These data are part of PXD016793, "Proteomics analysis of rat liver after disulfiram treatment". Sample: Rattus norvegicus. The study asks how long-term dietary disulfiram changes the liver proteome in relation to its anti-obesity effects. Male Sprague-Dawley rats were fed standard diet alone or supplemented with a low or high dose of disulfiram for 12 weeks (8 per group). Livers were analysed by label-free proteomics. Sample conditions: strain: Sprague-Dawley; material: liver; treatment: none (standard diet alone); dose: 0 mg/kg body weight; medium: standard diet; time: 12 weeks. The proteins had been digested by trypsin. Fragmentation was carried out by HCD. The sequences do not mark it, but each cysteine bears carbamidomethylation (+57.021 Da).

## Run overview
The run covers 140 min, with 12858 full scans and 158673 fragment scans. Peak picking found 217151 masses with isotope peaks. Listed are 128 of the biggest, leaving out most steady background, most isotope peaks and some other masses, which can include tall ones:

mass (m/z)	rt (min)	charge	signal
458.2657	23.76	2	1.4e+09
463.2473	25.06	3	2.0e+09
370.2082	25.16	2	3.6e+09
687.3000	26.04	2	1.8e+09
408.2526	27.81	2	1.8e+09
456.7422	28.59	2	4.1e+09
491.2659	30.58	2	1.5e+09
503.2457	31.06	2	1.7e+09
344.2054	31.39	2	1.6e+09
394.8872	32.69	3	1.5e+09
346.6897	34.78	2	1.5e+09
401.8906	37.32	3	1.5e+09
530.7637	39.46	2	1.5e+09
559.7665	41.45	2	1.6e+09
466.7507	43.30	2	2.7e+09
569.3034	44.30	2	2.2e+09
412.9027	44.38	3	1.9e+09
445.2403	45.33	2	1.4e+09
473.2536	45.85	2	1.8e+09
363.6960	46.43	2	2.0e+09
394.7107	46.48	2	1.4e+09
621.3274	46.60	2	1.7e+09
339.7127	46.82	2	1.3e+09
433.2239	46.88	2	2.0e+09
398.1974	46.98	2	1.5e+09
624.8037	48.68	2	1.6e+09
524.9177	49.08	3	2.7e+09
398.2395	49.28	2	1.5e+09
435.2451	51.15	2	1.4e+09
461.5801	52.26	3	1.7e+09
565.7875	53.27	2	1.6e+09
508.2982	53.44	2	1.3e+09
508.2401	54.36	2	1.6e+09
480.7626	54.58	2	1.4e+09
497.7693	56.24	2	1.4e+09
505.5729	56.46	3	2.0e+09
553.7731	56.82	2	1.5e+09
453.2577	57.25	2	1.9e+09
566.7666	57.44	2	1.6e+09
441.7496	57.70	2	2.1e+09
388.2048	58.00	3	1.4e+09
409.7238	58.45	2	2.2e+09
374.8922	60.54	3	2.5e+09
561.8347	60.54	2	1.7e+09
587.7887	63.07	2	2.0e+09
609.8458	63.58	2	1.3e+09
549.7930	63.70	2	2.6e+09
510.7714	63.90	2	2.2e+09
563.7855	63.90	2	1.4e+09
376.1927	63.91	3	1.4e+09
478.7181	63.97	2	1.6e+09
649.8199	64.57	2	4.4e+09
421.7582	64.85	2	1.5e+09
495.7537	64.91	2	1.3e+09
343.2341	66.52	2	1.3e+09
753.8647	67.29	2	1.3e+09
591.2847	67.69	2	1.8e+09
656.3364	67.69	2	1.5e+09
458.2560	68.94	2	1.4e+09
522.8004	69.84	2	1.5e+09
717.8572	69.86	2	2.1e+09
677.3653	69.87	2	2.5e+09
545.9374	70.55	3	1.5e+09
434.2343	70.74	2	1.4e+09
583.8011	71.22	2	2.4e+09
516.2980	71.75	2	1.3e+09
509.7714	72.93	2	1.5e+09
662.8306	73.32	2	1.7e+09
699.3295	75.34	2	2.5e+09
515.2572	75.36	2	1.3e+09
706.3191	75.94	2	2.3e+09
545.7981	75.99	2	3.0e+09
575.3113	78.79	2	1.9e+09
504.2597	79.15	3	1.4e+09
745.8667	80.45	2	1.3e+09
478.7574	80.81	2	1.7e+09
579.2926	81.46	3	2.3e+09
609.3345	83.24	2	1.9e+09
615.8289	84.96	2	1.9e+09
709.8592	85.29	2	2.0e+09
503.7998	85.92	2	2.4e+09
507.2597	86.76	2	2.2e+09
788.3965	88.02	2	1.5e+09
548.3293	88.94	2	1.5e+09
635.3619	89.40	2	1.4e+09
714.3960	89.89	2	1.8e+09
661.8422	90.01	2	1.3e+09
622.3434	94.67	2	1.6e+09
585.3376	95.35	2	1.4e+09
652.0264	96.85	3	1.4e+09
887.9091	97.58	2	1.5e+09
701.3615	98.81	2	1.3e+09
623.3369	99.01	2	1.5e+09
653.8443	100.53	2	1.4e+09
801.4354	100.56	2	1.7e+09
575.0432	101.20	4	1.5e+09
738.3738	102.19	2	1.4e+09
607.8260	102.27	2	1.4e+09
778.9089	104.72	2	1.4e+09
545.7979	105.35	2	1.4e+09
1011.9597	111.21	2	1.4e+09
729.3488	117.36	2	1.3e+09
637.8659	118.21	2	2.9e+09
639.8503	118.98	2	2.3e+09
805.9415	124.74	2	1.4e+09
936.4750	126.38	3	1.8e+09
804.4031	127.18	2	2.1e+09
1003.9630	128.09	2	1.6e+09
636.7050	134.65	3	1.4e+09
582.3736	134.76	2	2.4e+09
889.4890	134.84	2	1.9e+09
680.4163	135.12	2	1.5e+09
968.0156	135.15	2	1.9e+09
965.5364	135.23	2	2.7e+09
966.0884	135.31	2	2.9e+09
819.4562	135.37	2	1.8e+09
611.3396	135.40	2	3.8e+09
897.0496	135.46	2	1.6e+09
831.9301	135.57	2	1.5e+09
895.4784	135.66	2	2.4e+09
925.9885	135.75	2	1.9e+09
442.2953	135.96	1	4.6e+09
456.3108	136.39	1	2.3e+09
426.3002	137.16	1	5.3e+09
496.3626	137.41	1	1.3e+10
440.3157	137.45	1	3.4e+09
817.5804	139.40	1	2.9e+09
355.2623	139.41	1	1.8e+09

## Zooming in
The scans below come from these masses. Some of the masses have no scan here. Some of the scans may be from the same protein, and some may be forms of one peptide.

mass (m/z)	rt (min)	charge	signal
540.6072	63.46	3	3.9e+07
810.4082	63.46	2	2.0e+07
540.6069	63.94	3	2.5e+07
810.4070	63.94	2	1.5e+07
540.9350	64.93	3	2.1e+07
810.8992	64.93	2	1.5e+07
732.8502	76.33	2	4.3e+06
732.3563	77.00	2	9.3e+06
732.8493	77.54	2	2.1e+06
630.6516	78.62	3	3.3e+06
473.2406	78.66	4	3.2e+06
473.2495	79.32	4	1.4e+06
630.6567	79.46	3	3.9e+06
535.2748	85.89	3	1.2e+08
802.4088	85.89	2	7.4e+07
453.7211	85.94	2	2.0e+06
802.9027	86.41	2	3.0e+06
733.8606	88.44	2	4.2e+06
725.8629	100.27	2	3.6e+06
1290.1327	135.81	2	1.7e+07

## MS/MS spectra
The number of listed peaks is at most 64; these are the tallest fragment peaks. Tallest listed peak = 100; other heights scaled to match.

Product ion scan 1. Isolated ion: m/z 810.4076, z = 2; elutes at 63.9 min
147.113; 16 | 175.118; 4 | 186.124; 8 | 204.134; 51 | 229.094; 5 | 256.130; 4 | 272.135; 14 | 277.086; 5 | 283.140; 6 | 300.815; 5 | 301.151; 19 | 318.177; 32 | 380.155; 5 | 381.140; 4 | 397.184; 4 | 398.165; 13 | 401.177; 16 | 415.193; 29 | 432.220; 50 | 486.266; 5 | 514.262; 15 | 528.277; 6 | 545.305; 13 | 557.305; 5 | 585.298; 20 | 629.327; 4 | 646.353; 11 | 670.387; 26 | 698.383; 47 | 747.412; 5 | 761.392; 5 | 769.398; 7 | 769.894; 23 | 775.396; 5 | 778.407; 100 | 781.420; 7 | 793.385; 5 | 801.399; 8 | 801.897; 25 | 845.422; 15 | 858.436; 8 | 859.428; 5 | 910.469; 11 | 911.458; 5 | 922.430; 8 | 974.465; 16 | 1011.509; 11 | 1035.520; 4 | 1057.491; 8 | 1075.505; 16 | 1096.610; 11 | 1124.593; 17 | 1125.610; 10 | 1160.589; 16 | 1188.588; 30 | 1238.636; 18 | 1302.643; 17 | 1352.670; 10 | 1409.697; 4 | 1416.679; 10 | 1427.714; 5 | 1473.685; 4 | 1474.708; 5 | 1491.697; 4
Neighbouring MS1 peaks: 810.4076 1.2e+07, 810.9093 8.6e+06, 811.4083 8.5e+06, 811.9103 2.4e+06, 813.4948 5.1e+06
Proposed peptide: RDEIAIM[Oxidation]ETINNGK 99%
Protein: 4-trimethylaminobutyraldehyde dehydrogenase (Aldh9a1, Q9JLJ3)
Interpreted peaks: y1+ +K = 147.113 | y2+ +G = 204.134 | y3+ +N = 318.177 | y4+ +N = 432.220 | y5+ +I = 545.305 | y6+ +T = 646.353 | y7+ +E = 775.396 | y8+ +M[Oxidation] = 922.430 | y9+ +I = 1035.520 | b2+ +RD = 272.135 | b3+ +E = 401.177 | b4+ +I = 514.262 | b5+ +A = 585.298 | b6+ +I = 698.383 | b7+ +M[Oxidation] = 845.422 | b8+ +E = 974.465 | b9+ +T = 1075.505 | b10+ +I = 1188.588 | b11+ +N = 1302.643 | b12+ +N = 1416.679 | y2-H2O+ = 186.124 | y3-NH3+ = 301.151 | y4-NH3+ = 415.193 | y5-NH3+ = 528.277 | y6-NH3+ = 629.327 | y8-CH4SO+ = 858.436 | b7-CH4SO+ = 781.420 | b8-CH4SO+ = 910.469 | b9-CH4SO+ = 1011.509 | b9-H2O+ = 1057.491 | b10-CH4SO+ = 1124.593 | b11-CH4SO+ = 1238.636 | b13-CH4SO+ = 1409.697 | a4+ = 486.266 | a5+ = 557.305 | a6+ = 670.387 | prec-CH4SO++ = 778.407 | prec-H2O++ = 801.399 | prec-NH3++ = 801.897 | internal NN = 229.094 | internal M[Oxidation]E = 277.086

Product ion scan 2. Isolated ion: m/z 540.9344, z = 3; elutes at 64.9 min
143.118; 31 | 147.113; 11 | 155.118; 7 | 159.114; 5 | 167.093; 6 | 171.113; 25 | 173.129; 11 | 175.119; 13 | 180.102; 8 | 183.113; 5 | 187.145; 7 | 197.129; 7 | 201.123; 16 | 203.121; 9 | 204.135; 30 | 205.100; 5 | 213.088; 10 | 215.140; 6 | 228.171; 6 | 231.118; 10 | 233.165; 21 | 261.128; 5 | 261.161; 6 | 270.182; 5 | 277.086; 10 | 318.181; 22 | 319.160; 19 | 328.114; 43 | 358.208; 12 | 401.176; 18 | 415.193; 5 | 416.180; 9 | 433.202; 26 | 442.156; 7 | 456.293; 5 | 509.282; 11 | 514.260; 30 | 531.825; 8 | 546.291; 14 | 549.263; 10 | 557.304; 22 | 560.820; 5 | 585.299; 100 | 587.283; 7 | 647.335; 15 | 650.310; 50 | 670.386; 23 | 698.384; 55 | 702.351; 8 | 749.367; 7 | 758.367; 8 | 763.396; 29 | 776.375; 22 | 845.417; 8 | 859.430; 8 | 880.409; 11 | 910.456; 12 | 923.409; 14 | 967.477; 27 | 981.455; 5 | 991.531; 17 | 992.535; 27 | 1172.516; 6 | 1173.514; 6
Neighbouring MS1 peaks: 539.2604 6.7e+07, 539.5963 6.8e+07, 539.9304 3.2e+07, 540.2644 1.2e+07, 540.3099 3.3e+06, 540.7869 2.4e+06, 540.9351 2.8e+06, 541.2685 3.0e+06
Compared with scan 1, the neutral mass is about 0.98 Da heavier. The peaks in common include that scan's b3+, b4+, b5+, b6+, b7+, y1+ and y2+. Shifted by that mass: that scan's y3+ to 319.160, y4+ to 433.202, y5+ to 546.291, y6+ to 647.335, y7+ to 776.375.
Proposed peptide: RDEIAIM[Oxidation]ETINN[Deamidated]GK 90% / RDEIAIM[Oxidation]ETIN[Deamidated]NGK 10%
Protein: 4-trimethylaminobutyraldehyde dehydrogenase (Aldh9a1, Q9JLJ3)
Interpreted peaks (first sequence): y1+ +K = 147.113 | y2+ +G = 204.135 | y3+ +N[Deamidated] = 319.160 | y4+ +N = 433.202 | y5+ +I = 546.291 | y6+ +T = 647.335 | y7+ +E = 776.375 | y8+ +M[Oxidation] = 923.409 | b3+ +RDE = 401.176 | b4+ +I = 514.260 | b5+ +A = 585.299 | b6+ +I = 698.384 | b7+ +M[Oxidation] = 845.417 | y4-H2O+ = 415.193 | y4-NH3+ = 416.180 | y7-H2O+ = 758.367 | b8-CH4SO+ = 910.456 | a5+ = 557.304 | a6+ = 670.386

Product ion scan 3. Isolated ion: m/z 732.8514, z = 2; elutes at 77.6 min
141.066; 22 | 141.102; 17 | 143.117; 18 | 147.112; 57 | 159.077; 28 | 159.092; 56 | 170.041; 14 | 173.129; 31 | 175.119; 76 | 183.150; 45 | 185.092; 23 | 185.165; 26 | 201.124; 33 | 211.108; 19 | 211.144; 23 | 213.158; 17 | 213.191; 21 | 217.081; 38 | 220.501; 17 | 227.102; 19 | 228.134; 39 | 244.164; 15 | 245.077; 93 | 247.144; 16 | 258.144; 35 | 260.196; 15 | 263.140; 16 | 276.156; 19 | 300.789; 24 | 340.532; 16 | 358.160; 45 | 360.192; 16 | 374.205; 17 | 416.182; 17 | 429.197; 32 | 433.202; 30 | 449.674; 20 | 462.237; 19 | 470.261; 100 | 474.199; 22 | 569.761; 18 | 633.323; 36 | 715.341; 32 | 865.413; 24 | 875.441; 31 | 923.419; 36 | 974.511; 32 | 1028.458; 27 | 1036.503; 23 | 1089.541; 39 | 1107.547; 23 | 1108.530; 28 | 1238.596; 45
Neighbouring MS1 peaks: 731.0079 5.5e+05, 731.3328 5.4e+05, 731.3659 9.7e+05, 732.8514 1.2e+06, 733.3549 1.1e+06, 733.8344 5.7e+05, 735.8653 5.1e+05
Compared with scan 2, this peptide measures about 156.09 Da lighter. Shared peaks include scan 2's y1+, y4+ and y8+. Moved by the same mass: that scan's b3+ to 245.077 (b2+ here), b4+ to 358.160 (b3+ here), b5+ to 429.197 (b4+ here).
Proposed peptide: DEIAIM[Oxidation]ETINN[Deamidated]GK 80% / DEIAIM[Oxidation]ETIN[Deamidated]NGK 15%
Protein: 4-trimethylaminobutyraldehyde dehydrogenase (Aldh9a1, Q9JLJ3)
Interpreted peaks (first sequence): y1+ +K = 147.112 | y4+ +NN[Deamidated]G = 433.202 | y8+ = 923.419 | y9+ +I = 1036.503 | y10+ +A = 1107.547 | b2+ +DE = 245.077 | b3+ +I = 358.160 | b4+ +A = 429.197 | y4-NH3+ = 416.182 | y10-H2O+ = 1089.541 | a2+ = 217.081

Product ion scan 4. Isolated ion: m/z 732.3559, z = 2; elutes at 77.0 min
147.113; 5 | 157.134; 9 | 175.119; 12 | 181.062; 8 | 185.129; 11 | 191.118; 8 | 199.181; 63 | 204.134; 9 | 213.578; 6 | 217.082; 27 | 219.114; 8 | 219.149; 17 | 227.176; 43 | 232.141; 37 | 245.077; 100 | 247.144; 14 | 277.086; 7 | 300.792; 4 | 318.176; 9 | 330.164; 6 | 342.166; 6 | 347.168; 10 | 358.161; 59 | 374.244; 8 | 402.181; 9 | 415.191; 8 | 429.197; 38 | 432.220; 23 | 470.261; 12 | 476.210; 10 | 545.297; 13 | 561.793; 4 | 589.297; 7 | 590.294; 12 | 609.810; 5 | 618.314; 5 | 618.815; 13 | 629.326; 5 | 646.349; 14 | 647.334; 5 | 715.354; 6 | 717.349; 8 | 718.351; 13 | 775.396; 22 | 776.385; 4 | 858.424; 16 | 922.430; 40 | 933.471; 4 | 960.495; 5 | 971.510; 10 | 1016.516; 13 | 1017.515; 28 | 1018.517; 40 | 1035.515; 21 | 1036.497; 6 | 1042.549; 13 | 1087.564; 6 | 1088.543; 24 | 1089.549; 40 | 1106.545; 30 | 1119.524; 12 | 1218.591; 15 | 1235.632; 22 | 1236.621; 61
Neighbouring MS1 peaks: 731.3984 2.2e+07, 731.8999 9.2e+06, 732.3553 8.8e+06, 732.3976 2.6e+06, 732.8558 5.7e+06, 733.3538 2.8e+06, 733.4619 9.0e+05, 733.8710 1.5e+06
Compared with scan 1, this peptide measures about 156.10 Da lighter. Shared peaks include scan 1's y2+, y3+, y4+, y5+, y6+, y7+, y8+ and y9+. Shifted by that mass: scan 1's b3+ to 245.077 (b2+ here), b4+ to 358.161 (b3+ here), b5+ to 429.197 (b4+ here).
Proposed peptide: DEIAIM[Oxidation]ETINNGK 99%
Protein: 4-trimethylaminobutyraldehyde dehydrogenase (Aldh9a1, Q9JLJ3)
Interpreted peaks: y1+ +K = 147.113 | y2+ +G = 204.134 | y3+ +N = 318.176 | y4+ +N = 432.220 | y5+ +I = 545.297 | y6+ +T = 646.349 | y7+ +E = 775.396 | y8+ +M[Oxidation] = 922.430 | y9+ +I = 1035.515 | y10+ +A = 1106.545 | b2+ +DE = 245.077 | b3+ +I = 358.161 | b4+ +A = 429.197 | y4-NH3+ = 415.191 | y6-NH3+ = 629.326 | y9-CH4SO+ = 971.510 | y10-CH4SO+ = 1042.549 | y10-H2O+ = 1088.543 | a2+ = 217.082 | a3+ = 330.164 | internal IA-CO = 157.134 | internal IA = 185.129 | internal M[Oxidation]E = 277.086

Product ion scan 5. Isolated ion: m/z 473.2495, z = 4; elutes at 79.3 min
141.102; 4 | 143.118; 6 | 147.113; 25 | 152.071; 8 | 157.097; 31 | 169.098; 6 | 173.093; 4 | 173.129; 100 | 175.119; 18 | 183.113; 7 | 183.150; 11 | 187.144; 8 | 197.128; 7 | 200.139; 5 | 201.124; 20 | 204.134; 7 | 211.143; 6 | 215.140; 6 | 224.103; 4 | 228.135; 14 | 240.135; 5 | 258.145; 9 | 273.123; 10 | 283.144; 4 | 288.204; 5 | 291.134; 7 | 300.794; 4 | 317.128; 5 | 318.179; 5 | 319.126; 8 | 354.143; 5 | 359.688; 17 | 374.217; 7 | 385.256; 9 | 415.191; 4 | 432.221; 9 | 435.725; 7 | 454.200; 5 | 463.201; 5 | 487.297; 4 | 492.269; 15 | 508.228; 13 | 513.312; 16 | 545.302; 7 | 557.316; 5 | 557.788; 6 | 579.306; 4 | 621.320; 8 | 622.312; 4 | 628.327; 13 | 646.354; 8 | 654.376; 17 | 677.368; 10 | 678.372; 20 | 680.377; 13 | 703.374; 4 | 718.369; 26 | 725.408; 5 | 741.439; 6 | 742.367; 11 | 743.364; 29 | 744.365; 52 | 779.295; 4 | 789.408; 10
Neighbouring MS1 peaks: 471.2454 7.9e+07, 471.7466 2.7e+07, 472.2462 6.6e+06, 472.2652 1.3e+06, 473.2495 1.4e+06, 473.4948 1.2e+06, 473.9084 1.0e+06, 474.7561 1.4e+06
Proposed peptide: ERRDEIAIMETINNGK picked at isotope +1 90%
Protein: 4-trimethylaminobutyraldehyde dehydrogenase (Aldh9a1, Q9JLJ3)
Interpreted peaks: y1+ +K = 147.113 | y2+ +G = 204.134 | y3+ +N = 318.179 | y4+ +N = 432.221 | y5+ +I = 545.302 | y6+ +T = 646.354 | b7++ = 435.725 | b8++ +I = 492.269 | b9++ +M = 557.788 | b10++ +E = 622.312 | y4-NH3+ = 415.191

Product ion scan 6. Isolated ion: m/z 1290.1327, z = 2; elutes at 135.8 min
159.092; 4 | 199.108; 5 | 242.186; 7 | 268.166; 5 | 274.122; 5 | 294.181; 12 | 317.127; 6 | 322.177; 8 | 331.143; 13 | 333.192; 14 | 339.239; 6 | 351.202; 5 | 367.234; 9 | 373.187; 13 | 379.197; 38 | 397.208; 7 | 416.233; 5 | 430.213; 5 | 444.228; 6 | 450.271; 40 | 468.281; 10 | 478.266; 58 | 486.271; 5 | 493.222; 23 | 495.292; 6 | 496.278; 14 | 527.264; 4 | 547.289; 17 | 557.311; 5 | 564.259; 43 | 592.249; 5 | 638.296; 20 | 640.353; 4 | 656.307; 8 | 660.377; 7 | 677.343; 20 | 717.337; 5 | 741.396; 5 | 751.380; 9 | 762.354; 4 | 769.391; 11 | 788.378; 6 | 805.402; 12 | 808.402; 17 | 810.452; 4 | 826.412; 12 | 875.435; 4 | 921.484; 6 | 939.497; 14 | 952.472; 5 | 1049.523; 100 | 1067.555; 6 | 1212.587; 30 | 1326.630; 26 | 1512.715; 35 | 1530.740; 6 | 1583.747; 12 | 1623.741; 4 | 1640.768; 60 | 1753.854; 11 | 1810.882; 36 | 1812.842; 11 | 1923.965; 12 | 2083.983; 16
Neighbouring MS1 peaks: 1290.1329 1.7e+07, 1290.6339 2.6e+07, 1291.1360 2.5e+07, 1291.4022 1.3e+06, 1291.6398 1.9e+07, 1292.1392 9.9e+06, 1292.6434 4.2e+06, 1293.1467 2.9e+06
Proposed peptide: EPLGVCLGIGAWNYPFQIACWK 99%
Protein: 4-trimethylaminobutyraldehyde dehydrogenase (Aldh9a1, Q9JLJ3)
Interpreted peaks: y2+ +WK = 333.192 | y3+ +C = 493.222 | y4+ +A = 564.259 | y5+ +I = 677.343 | y6+ +Q = 805.402 | y7+ +F = 952.472 | y8+ +P = 1049.523 | y9+ +Y = 1212.587 | y10+ +N = 1326.630 | y11+ +W = 1512.715 | y12+ +A = 1583.747 | y13+ +G = 1640.768 | y14+ +I = 1753.854 | y15+ +G = 1810.882 | y16+ +L = 1923.965 | y17+ +C = 2083.983 | b4+ = 397.208 | b5+ +V = 496.278 | b6+ +C = 656.307 | b7+ +L = 769.391 | b8+ +G = 826.412 | b9+ +I = 939.497 | b11+ +GA = 1067.555 | b14+ +WNY = 1530.740 | y6-NH3+ = 788.378 | y13-NH3+ = 1623.741 | b3-H2O+ = 322.177 | b4-H2O+ = 379.197 | b5-H2O+ = 478.266 | b6-H2O+ = 638.296 | b7-H2O+ = 751.380 | b8-H2O+ = 808.402 | b9-H2O+ = 921.484 | a2+ = 199.108 | a5+ = 468.281 | a7+ = 741.396 | internal PLG = 268.166 | internal CL = 274.122 | internal GVC = 317.127 | internal CLG = 331.143 | internal PLGV = 367.234 | internal PFQ = 373.187 | internal LGVC = 430.213 | internal CLGI = 444.228 | internal PFQI = 486.271 | internal PLGVC = 527.264 | internal PFQIA = 557.311 | internal PLGVCL = 640.353 | internal PFQIAC = 717.337 | imm. W = 159.092

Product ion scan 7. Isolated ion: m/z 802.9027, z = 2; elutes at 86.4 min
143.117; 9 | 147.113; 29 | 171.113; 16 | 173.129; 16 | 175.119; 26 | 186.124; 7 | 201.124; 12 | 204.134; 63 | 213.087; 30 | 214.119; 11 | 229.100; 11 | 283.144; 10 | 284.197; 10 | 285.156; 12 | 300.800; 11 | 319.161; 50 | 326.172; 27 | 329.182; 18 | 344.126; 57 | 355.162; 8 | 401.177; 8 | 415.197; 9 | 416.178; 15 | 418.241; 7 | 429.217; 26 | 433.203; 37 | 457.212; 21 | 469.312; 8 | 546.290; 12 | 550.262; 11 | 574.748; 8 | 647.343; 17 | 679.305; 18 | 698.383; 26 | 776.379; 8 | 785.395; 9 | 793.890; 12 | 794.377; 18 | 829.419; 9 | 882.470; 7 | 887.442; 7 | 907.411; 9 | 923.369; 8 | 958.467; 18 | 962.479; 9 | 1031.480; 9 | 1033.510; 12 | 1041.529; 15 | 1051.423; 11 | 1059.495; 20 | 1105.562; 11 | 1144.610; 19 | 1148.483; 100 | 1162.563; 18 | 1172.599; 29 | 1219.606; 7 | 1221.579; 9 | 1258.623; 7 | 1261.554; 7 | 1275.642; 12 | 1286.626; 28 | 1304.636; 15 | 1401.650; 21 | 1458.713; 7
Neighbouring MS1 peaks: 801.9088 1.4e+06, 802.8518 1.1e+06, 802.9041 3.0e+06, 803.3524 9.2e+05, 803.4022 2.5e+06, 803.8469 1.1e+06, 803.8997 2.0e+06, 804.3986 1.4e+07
Compared with scan 2, this peptide measures about 15.99 Da lighter. Shared peaks include that scan's b6+, y1+, y2+, y3+, y4+, y5+, y6+ and y7+. Shifted by that mass: that scan's b7+ to 829.419, y8+ to 907.411.
Proposed peptide: RDEIAIMETINN[Deamidated]GK 99%
Protein: 4-trimethylaminobutyraldehyde dehydrogenase (Aldh9a1, Q9JLJ3)
Interpreted peaks: y1+ +K = 147.113 | y2+ +G = 204.134 | y3+ +N[Deamidated] = 319.161 | y4+ +N = 433.203 | y5+ +I = 546.290 | y6+ +T = 647.343 | y7+ +E = 776.379 | y8+ +M = 907.411 | b3+ +RDE = 401.177 | b6+ +IAI = 698.383 | b7+ +M = 829.419 | b8+ +E = 958.467 | b10+ +TI = 1172.599 | b11+ +N = 1286.626 | b12+ +N[Deamidated] = 1401.650 | y2-H2O+ = 186.124 | y4-NH3+ = 416.178 | prec-H2O++ = 793.890 | prec-NH3++ = 794.377 | internal TIN = 329.182

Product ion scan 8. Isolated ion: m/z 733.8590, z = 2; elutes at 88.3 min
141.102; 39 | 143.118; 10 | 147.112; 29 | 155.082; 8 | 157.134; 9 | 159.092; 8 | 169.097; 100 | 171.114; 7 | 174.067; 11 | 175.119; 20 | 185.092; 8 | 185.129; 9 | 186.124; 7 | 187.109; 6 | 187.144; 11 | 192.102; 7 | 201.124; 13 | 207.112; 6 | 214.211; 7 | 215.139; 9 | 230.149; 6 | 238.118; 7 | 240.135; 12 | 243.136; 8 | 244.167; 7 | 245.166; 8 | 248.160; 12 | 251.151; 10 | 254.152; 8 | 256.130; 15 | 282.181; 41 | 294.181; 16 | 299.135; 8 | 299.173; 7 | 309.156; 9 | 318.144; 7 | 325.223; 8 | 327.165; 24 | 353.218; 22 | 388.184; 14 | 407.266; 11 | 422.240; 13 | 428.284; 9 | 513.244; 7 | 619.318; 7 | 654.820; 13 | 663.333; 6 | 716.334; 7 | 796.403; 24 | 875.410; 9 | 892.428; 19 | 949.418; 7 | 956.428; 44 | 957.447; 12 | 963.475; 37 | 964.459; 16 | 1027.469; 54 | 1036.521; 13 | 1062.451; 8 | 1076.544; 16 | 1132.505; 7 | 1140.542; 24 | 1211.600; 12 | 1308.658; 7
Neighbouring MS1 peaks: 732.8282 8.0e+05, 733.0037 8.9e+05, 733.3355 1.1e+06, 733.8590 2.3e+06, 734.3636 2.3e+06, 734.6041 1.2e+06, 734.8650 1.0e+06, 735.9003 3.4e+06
Proposed peptide: SAPALACGNAM[Oxidation]IFK 99%
Protein: 4-trimethylaminobutyraldehyde dehydrogenase (Aldh9a1, Q9JLJ3)
Interpreted peaks: y1+ +K = 147.112 | y2+ +F = 294.181 | y3+ +I = 407.266 | y7+ = 796.403 | y8+ +C = 956.428 | y9+ +A = 1027.469 | y10+ +L = 1140.542 | y11+ +A = 1211.600 | y12+ +P = 1308.658 | y12++ = 654.820 | b3+ +SAP = 256.130 | b4+ +A = 327.165 | y8-CH4SO+ = 892.428 | y9-CH4SO+ = 963.475 | b3-H2O+ = 238.118 | b4-H2O+ = 309.156 | b5-H2O+ = 422.240 | a4+ = 299.173 | internal APA = 240.135 | internal PAL = 282.181 | internal APAL = 353.218

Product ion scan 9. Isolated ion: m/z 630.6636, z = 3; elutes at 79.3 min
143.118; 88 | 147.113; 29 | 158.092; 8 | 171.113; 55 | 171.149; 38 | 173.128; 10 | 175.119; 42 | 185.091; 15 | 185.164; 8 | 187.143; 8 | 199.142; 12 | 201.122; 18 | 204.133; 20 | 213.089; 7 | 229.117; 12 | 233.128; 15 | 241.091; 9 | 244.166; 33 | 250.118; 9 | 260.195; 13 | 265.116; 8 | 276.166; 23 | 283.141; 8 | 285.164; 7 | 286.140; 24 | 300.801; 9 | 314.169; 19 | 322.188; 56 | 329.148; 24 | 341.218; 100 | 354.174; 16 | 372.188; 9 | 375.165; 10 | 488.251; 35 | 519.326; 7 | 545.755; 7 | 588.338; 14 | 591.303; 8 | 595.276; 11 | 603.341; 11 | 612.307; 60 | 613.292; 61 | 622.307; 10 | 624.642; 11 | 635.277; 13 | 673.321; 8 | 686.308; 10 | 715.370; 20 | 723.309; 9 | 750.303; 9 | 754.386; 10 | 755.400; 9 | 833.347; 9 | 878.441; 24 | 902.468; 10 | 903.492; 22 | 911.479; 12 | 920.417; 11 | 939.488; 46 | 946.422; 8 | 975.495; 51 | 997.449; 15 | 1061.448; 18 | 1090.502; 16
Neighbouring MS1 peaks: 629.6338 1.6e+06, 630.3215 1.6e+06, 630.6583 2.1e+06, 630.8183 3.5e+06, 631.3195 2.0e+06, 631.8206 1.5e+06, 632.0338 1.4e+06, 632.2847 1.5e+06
Proposed peptide: unidentified

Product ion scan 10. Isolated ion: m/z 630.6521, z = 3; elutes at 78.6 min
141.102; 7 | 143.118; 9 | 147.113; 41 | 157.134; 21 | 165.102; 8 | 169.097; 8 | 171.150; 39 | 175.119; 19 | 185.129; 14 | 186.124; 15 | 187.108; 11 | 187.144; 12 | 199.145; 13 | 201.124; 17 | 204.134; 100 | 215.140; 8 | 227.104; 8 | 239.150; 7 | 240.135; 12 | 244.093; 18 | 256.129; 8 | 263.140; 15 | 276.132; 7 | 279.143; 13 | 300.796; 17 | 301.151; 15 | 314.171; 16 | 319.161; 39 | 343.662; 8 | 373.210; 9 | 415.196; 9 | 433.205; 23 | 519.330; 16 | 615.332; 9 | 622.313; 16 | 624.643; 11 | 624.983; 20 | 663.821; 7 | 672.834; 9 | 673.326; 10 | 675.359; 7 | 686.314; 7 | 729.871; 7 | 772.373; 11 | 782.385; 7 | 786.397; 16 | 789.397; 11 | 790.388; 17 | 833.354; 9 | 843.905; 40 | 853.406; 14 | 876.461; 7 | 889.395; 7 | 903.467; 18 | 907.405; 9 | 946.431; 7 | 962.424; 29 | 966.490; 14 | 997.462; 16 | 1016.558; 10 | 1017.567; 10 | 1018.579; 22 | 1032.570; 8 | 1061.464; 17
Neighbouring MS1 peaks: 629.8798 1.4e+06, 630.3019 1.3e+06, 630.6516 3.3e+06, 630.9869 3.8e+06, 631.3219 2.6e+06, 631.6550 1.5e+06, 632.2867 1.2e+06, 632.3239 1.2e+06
Compared with scan 7, this peptide measures about 285.14 Da heavier. The peaks in common include that scan's y1+, y2+, y3+ and y4+. Moved by the same mass: that scan's b3+ to 686.314 (b5+ here).
Proposed peptide: ERRDEIAIMETINN[Deamidated]GK 99%
Protein: 4-trimethylaminobutyraldehyde dehydrogenase (Aldh9a1, Q9JLJ3)
Interpreted peaks: y1+ +K = 147.113 | y2+ +G = 204.134 | y3+ +N[Deamidated] = 319.161 | y4+ +N = 433.205 | b4++ = 279.143 | b5+ +E = 686.314 | b5++ = 343.662 | b10++ = 622.313 | b11++ +T = 672.834 | b13++ +IN = 786.397 | b14++ +N[Deamidated] = 843.905 | y2-H2O+ = 186.124 | y2-NH3+ = 187.108 | y3-H2O+ = 301.151 | y4-H2O+ = 415.196 | b6-NH3+ = 782.385 | b7-NH3+ = 853.406 | b8-NH3+ = 966.490 | b11-H2O++ = 663.821 | prec-H2O+++ = 624.643 | prec-NH3+++ = 624.983 | internal IA-CO = 157.134 | internal IA = 185.129 | internal TI-CO = 187.144 | internal TI = 215.140 | internal EIA = 314.171

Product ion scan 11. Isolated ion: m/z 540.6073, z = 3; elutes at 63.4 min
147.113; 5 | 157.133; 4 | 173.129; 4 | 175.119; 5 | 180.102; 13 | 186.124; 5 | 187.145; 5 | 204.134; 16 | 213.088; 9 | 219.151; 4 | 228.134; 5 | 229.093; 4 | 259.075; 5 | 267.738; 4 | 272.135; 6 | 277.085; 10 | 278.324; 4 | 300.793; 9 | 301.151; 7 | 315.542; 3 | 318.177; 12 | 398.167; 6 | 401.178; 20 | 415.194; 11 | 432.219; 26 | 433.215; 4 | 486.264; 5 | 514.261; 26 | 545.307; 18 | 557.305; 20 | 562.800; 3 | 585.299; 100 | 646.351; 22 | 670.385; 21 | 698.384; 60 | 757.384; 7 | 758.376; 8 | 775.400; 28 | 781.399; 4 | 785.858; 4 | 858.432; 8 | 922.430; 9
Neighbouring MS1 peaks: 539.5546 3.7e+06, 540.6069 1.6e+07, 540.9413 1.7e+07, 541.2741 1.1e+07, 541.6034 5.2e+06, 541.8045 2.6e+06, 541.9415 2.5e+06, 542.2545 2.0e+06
The same neutral mass as scan 1, at another charge and at about the same time. Shared peaks include that scan's y1+, y2+, y3+, y4+, y5+, y6+, y7+ and y8+.
Proposed peptide: RDEIAIM[Oxidation]ETINNGK 99%
Protein: 4-trimethylaminobutyraldehyde dehydrogenase (Aldh9a1, Q9JLJ3)
Interpreted peaks: y1+ +K = 147.113 | y2+ +G = 204.134 | y3+ +N = 318.177 | y4+ +N = 432.219 | y5+ +I = 545.307 | y6+ +T = 646.351 | y7+ +E = 775.400 | y8+ +M[Oxidation] = 922.430 | b2+ +RD = 272.135 | b3+ +E = 401.178 | b4+ +I = 514.261 | b5+ +A = 585.299 | b6+ +I = 698.384 | y2-H2O+ = 186.124 | y3-NH3+ = 301.151 | y4-NH3+ = 415.194 | y7-H2O+ = 757.384 | y8-CH4SO+ = 858.432 | a4+ = 486.264 | a5+ = 557.305 | a6+ = 670.385 | internal IN = 228.134 | internal NN = 229.093 | internal M[Oxidation]E-H2O = 259.075 | internal M[Oxidation]E = 277.085

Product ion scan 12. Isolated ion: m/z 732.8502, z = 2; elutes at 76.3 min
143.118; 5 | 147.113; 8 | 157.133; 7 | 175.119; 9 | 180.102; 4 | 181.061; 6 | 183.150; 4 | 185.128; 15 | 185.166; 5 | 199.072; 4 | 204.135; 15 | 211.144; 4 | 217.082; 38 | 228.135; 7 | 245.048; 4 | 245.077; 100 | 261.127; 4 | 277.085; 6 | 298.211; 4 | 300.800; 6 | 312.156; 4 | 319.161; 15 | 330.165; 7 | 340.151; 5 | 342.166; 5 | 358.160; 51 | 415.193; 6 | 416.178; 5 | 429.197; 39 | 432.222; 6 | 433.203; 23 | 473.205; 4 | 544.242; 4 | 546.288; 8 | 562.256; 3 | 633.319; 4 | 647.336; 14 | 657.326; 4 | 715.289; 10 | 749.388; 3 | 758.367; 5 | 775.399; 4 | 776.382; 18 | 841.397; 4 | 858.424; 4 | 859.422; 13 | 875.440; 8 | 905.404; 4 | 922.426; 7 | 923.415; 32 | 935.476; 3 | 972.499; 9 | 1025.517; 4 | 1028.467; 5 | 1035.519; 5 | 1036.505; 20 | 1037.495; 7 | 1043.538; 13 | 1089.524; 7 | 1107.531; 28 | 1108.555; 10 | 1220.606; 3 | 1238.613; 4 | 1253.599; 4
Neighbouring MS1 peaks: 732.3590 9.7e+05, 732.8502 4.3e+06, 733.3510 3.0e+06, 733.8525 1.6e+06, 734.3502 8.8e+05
Compared with scan 4, the neutral mass is about 0.99 Da heavier. The peaks in common include scan 4's b2+, b3+, b4+, y1+ and y2+. Moved by the same mass: scan 4's y3+ to 319.161, y4+ to 433.203, y5+ to 546.288, y6+ to 647.336, y7+ to 776.382.
Proposed peptide: DEIAIM[Oxidation]ETINN[Deamidated]GK 99%
Protein: 4-trimethylaminobutyraldehyde dehydrogenase (Aldh9a1, Q9JLJ3)
Interpreted peaks: y1+ +K = 147.113 | y2+ +G = 204.135 | y3+ +N[Deamidated] = 319.161 | y4+ +N = 433.203 | y5+ +I = 546.288 | y6+ +T = 647.336 | y7+ +E = 776.382 | y8+ +M[Oxidation] = 923.415 | y9+ +I = 1036.505 | y10+ +A = 1107.531 | y11+ +I = 1220.606 | b2+ +DE = 245.077 | b3+ +I = 358.160 | b4+ +A = 429.197 | y4-H2O+ = 415.193 | y4-NH3+ = 416.178 | y7-H2O+ = 758.367 | y8-H2O+ = 905.404 | y9-CH4SO+ = 972.499 | y10-CH4SO+ = 1043.538 | y10-H2O+ = 1089.524 | b3-H2O+ = 340.151 | a2+ = 217.082 | a3+ = 330.165 | internal IA-CO = 157.133 | internal IA = 185.128 | internal IN = 228.135 | internal IM[Oxidation] = 261.127 | internal M[Oxidation]E = 277.085 | internal IAI = 298.211

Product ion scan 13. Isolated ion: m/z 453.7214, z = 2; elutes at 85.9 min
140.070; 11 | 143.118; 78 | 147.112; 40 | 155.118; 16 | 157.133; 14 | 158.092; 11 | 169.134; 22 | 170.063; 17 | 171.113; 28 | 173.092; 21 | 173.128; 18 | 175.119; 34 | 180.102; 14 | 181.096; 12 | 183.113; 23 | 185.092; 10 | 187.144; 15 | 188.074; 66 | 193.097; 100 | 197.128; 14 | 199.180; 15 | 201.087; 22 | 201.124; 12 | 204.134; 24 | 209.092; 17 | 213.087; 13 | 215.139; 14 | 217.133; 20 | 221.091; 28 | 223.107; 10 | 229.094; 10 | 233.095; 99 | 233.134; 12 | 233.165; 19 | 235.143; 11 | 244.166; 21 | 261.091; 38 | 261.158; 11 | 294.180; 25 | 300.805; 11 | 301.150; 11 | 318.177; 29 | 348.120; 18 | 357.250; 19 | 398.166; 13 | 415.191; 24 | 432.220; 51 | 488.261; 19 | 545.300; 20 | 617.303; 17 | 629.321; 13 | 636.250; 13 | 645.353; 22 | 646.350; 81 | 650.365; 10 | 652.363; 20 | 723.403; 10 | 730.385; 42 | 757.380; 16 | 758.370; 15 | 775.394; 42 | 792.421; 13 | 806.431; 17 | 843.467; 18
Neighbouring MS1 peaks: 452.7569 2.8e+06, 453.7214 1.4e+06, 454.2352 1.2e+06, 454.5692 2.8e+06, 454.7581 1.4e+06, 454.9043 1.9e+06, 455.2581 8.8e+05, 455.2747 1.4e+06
Compared with scan 4, this peptide measures about 557.27 Da lighter. Recurring here: scan 4's y1+, y2+, y3+, y4+, y5+, y6+ and y7+.
Proposed peptide: METINNGK 99%
Protein: 4-trimethylaminobutyraldehyde dehydrogenase (Aldh9a1, Q9JLJ3)
Interpreted peaks: y1+ +K = 147.112 | y2+ +G = 204.134 | y3+ +N = 318.177 | y4+ +N = 432.220 | y5+ +I = 545.300 | y6+ +T = 646.350 | y7+ +E = 775.394 | b2+ +ME = 261.091 | y3-NH3+ = 301.150 | y4-NH3+ = 415.191 | y6-NH3+ = 629.321 | y7-H2O+ = 757.380 | y7-NH3+ = 758.370 | a2+ = 233.095

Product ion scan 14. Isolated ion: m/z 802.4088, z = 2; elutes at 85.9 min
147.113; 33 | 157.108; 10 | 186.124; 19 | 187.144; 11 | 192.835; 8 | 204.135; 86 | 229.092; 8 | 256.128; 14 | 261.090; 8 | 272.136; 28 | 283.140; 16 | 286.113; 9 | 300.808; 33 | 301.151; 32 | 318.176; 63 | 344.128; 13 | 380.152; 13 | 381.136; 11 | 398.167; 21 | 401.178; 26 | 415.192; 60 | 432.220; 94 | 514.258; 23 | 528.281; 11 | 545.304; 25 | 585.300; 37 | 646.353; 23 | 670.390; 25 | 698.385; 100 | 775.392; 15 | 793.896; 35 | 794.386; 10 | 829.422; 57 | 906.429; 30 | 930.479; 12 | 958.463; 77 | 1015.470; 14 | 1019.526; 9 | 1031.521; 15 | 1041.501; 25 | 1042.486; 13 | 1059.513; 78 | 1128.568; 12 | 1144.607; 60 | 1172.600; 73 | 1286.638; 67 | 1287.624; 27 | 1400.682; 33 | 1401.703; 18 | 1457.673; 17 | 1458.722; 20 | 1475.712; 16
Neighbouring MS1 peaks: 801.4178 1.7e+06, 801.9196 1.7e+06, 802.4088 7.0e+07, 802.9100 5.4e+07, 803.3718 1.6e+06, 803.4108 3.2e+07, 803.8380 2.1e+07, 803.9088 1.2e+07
Compared with scan 7, the neutral mass is about 0.99 Da lighter. The peaks in common include that scan's b3+, b6+, b7+, b8+, b10+, b11+, y1+ and y2+. Shifted by that mass: that scan's b12+ to 1400.682, y3+ to 318.176, y4+ to 432.220, y5+ to 545.304, y6+ to 646.353.
Proposed peptide: RDEIAIMETINNGK 99%
Protein: 4-trimethylaminobutyraldehyde dehydrogenase (Aldh9a1, Q9JLJ3)
Interpreted peaks: y1+ +K = 147.113 | y2+ +G = 204.135 | y3+ +N = 318.176 | y4+ +N = 432.220 | y5+ +I = 545.304 | y6+ +T = 646.353 | y7+ +E = 775.392 | y8+ +M = 906.429 | y9+ +I = 1019.526 | b2+ +RD = 272.136 | b3+ +E = 401.178 | b4+ +I = 514.258 | b5+ +A = 585.300 | b6+ +I = 698.385 | b7+ +M = 829.422 | b8+ +E = 958.463 | b9+ +T = 1059.513 | b10+ +I = 1172.600 | b11+ +N = 1286.638 | b12+ +N = 1400.682 | y2-H2O+ = 186.124 | y3-NH3+ = 301.151 | y4-NH3+ = 415.192 | y5-NH3+ = 528.281 | b9-H2O+ = 1041.501 | b9-NH3+ = 1042.486 | a6+ = 670.390 | a9+ = 1031.521 | a10+ = 1144.607 | prec-NH3++ = 793.896 | internal NN = 229.092 | internal ME = 261.090 | internal NNG = 286.113

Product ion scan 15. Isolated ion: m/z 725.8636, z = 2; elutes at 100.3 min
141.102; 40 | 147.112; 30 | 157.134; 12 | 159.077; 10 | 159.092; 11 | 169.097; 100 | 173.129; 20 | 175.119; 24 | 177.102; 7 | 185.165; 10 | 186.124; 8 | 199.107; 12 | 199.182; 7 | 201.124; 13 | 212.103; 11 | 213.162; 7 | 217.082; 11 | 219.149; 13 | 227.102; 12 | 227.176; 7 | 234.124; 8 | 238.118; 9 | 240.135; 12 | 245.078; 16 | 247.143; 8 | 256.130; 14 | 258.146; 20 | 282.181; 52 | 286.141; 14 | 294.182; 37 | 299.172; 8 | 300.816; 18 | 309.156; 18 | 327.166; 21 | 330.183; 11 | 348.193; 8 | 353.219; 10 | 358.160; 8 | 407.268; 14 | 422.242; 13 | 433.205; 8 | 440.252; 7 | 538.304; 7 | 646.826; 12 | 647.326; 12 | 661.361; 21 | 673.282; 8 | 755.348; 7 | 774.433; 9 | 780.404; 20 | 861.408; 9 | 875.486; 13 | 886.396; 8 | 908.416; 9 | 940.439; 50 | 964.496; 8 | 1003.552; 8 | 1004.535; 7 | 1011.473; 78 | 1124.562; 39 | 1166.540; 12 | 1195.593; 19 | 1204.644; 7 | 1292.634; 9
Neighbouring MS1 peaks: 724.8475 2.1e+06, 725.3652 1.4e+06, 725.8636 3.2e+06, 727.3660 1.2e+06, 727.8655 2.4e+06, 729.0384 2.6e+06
Against scan 8, this peptide measures about 15.99 Da lighter. Shared peaks include that scan's b3+, b4+, y1+, y2+ and y3+. Shifted by that mass: that scan's y7+ to 780.404, y8+ to 940.439, y9+ to 1011.473, y10+ to 1124.562, y11+ to 1195.593.
Proposed peptide: SAPALACGNAMIFK 99%
Protein: 4-trimethylaminobutyraldehyde dehydrogenase (Aldh9a1, Q9JLJ3)
Interpreted peaks: y1+ +K = 147.112 | y2+ +F = 294.182 | y3+ +I = 407.268 | y4+ +M = 538.304 | y7+ +GNA = 780.404 | y8+ +C = 940.439 | y9+ +A = 1011.473 | y10+ +L = 1124.562 | y11+ +A = 1195.593 | y12+ +P = 1292.634 | y12++ = 646.826 | b2+ +SA = 159.077 | b3+ +P = 256.130 | b4+ +A = 327.166 | b5+ +L = 440.252 | b3-H2O+ = 238.118 | b4-H2O+ = 309.156 | b5-H2O+ = 422.242 | a4+ = 299.172 | internal APA = 240.135 | internal PAL = 282.181 | internal APAL = 353.219 | y12++ iso1 = 647.326

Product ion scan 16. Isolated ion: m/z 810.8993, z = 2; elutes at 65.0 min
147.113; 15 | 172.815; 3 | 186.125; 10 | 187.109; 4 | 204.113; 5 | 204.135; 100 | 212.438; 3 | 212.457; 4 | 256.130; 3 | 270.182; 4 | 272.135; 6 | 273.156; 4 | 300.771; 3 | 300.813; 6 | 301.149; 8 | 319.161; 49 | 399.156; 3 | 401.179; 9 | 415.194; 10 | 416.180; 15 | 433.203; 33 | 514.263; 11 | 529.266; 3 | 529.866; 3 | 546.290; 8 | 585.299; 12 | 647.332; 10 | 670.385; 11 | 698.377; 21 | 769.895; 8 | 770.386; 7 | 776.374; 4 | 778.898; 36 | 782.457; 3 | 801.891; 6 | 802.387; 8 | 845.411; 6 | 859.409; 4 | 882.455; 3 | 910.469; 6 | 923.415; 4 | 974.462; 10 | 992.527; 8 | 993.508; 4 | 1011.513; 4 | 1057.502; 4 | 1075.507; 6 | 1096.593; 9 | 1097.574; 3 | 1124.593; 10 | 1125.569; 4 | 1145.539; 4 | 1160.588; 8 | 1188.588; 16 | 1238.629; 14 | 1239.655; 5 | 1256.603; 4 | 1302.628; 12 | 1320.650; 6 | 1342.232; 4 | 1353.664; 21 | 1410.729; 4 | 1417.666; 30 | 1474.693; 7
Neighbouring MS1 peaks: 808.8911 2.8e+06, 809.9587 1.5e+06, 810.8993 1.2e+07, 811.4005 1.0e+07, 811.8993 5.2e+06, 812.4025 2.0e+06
Same neutral mass as scan 2, at another charge and at about the same time. The peaks in common include that scan's y1+, y2+, y3+, y4+, y5+, y6+, y7+ and y8+.
Proposed peptide: RDEIAIM[Oxidation]ETINN[Deamidated]GK 99%
Protein: 4-trimethylaminobutyraldehyde dehydrogenase (Aldh9a1, Q9JLJ3)
Interpreted peaks: y1+ +K = 147.113 | y2+ +G = 204.135 | y3+ +N[Deamidated] = 319.161 | y4+ +N = 433.203 | y5+ +I = 546.290 | y6+ +T = 647.332 | y7+ +E = 776.374 | y8+ +M[Oxidation] = 923.415 | b2+ +RD = 272.135 | b3+ +E = 401.179 | b4+ +I = 514.263 | b5+ +A = 585.299 | b6+ +I = 698.377 | b7+ +M[Oxidation] = 845.411 | b8+ +E = 974.462 | b9+ +T = 1075.507 | b10+ +I = 1188.588 | b11+ +N = 1302.628 | b12+ +N[Deamidated] = 1417.666 | b13+ +G = 1474.693 | y2-H2O+ = 186.125 | y2-NH3+ = 187.109 | y3-H2O+ = 301.149 | y4-H2O+ = 415.194 | y4-NH3+ = 416.180 | y5-NH3+ = 529.266 | b8-CH4SO+ = 910.469 | b9-CH4SO+ = 1011.513 | b9-H2O+ = 1057.502 | b10-CH4SO+ = 1124.593 | b12-CH4SO+ = 1353.664 | a6+ = 670.385 | prec-CH4SO++ = 778.898 | prec-H2O++ = 801.891 | prec-NH3++ = 802.387

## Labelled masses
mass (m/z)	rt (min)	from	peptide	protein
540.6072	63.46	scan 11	RDEIAIM[Oxidation]ETINNGK	Aldh9a1
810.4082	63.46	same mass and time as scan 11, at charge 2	RDEIAIM[Oxidation]ETINNGK	Aldh9a1
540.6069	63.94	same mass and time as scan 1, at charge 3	RDEIAIM[Oxidation]ETINNGK	Aldh9a1
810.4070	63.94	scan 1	RDEIAIM[Oxidation]ETINNGK	Aldh9a1
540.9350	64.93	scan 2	RDEIAIM[Oxidation]ETINN[Deamidated]GK (site uncertain)	Aldh9a1
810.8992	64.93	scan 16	RDEIAIM[Oxidation]ETINN[Deamidated]GK	Aldh9a1
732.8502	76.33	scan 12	DEIAIM[Oxidation]ETINN[Deamidated]GK	Aldh9a1
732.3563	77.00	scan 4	DEIAIM[Oxidation]ETINNGK	Aldh9a1
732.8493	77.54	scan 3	DEIAIM[Oxidation]ETINN[Deamidated]GK (site uncertain)	Aldh9a1
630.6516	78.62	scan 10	ERRDEIAIMETINN[Deamidated]GK	Aldh9a1
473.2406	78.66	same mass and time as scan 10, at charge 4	ERRDEIAIMETINN[Deamidated]GK	Aldh9a1
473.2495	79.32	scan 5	ERRDEIAIMETINNGK picked at isotope +1	Aldh9a1
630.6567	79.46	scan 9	unlabelled	-
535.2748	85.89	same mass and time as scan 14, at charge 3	RDEIAIMETINNGK	Aldh9a1
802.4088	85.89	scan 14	RDEIAIMETINNGK	Aldh9a1
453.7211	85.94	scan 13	METINNGK	Aldh9a1
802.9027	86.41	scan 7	RDEIAIMETINN[Deamidated]GK	Aldh9a1
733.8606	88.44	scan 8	SAPALACGNAM[Oxidation]IFK	Aldh9a1
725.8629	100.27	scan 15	SAPALACGNAMIFK	Aldh9a1
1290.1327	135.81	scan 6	EPLGVCLGIGAWNYPFQIACWK	Aldh9a1

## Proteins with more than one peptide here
- Scans 1, 2, 3, 4, 5, 6, 7, 8, 10, 11, 12, 13, 14, 15 and 16: 6 peptides of 4-trimethylaminobutyraldehyde dehydrogenase (Aldh9a1, Q9JLJ3). These scans cover residues 86-101 and 145-180 of its 494 residues.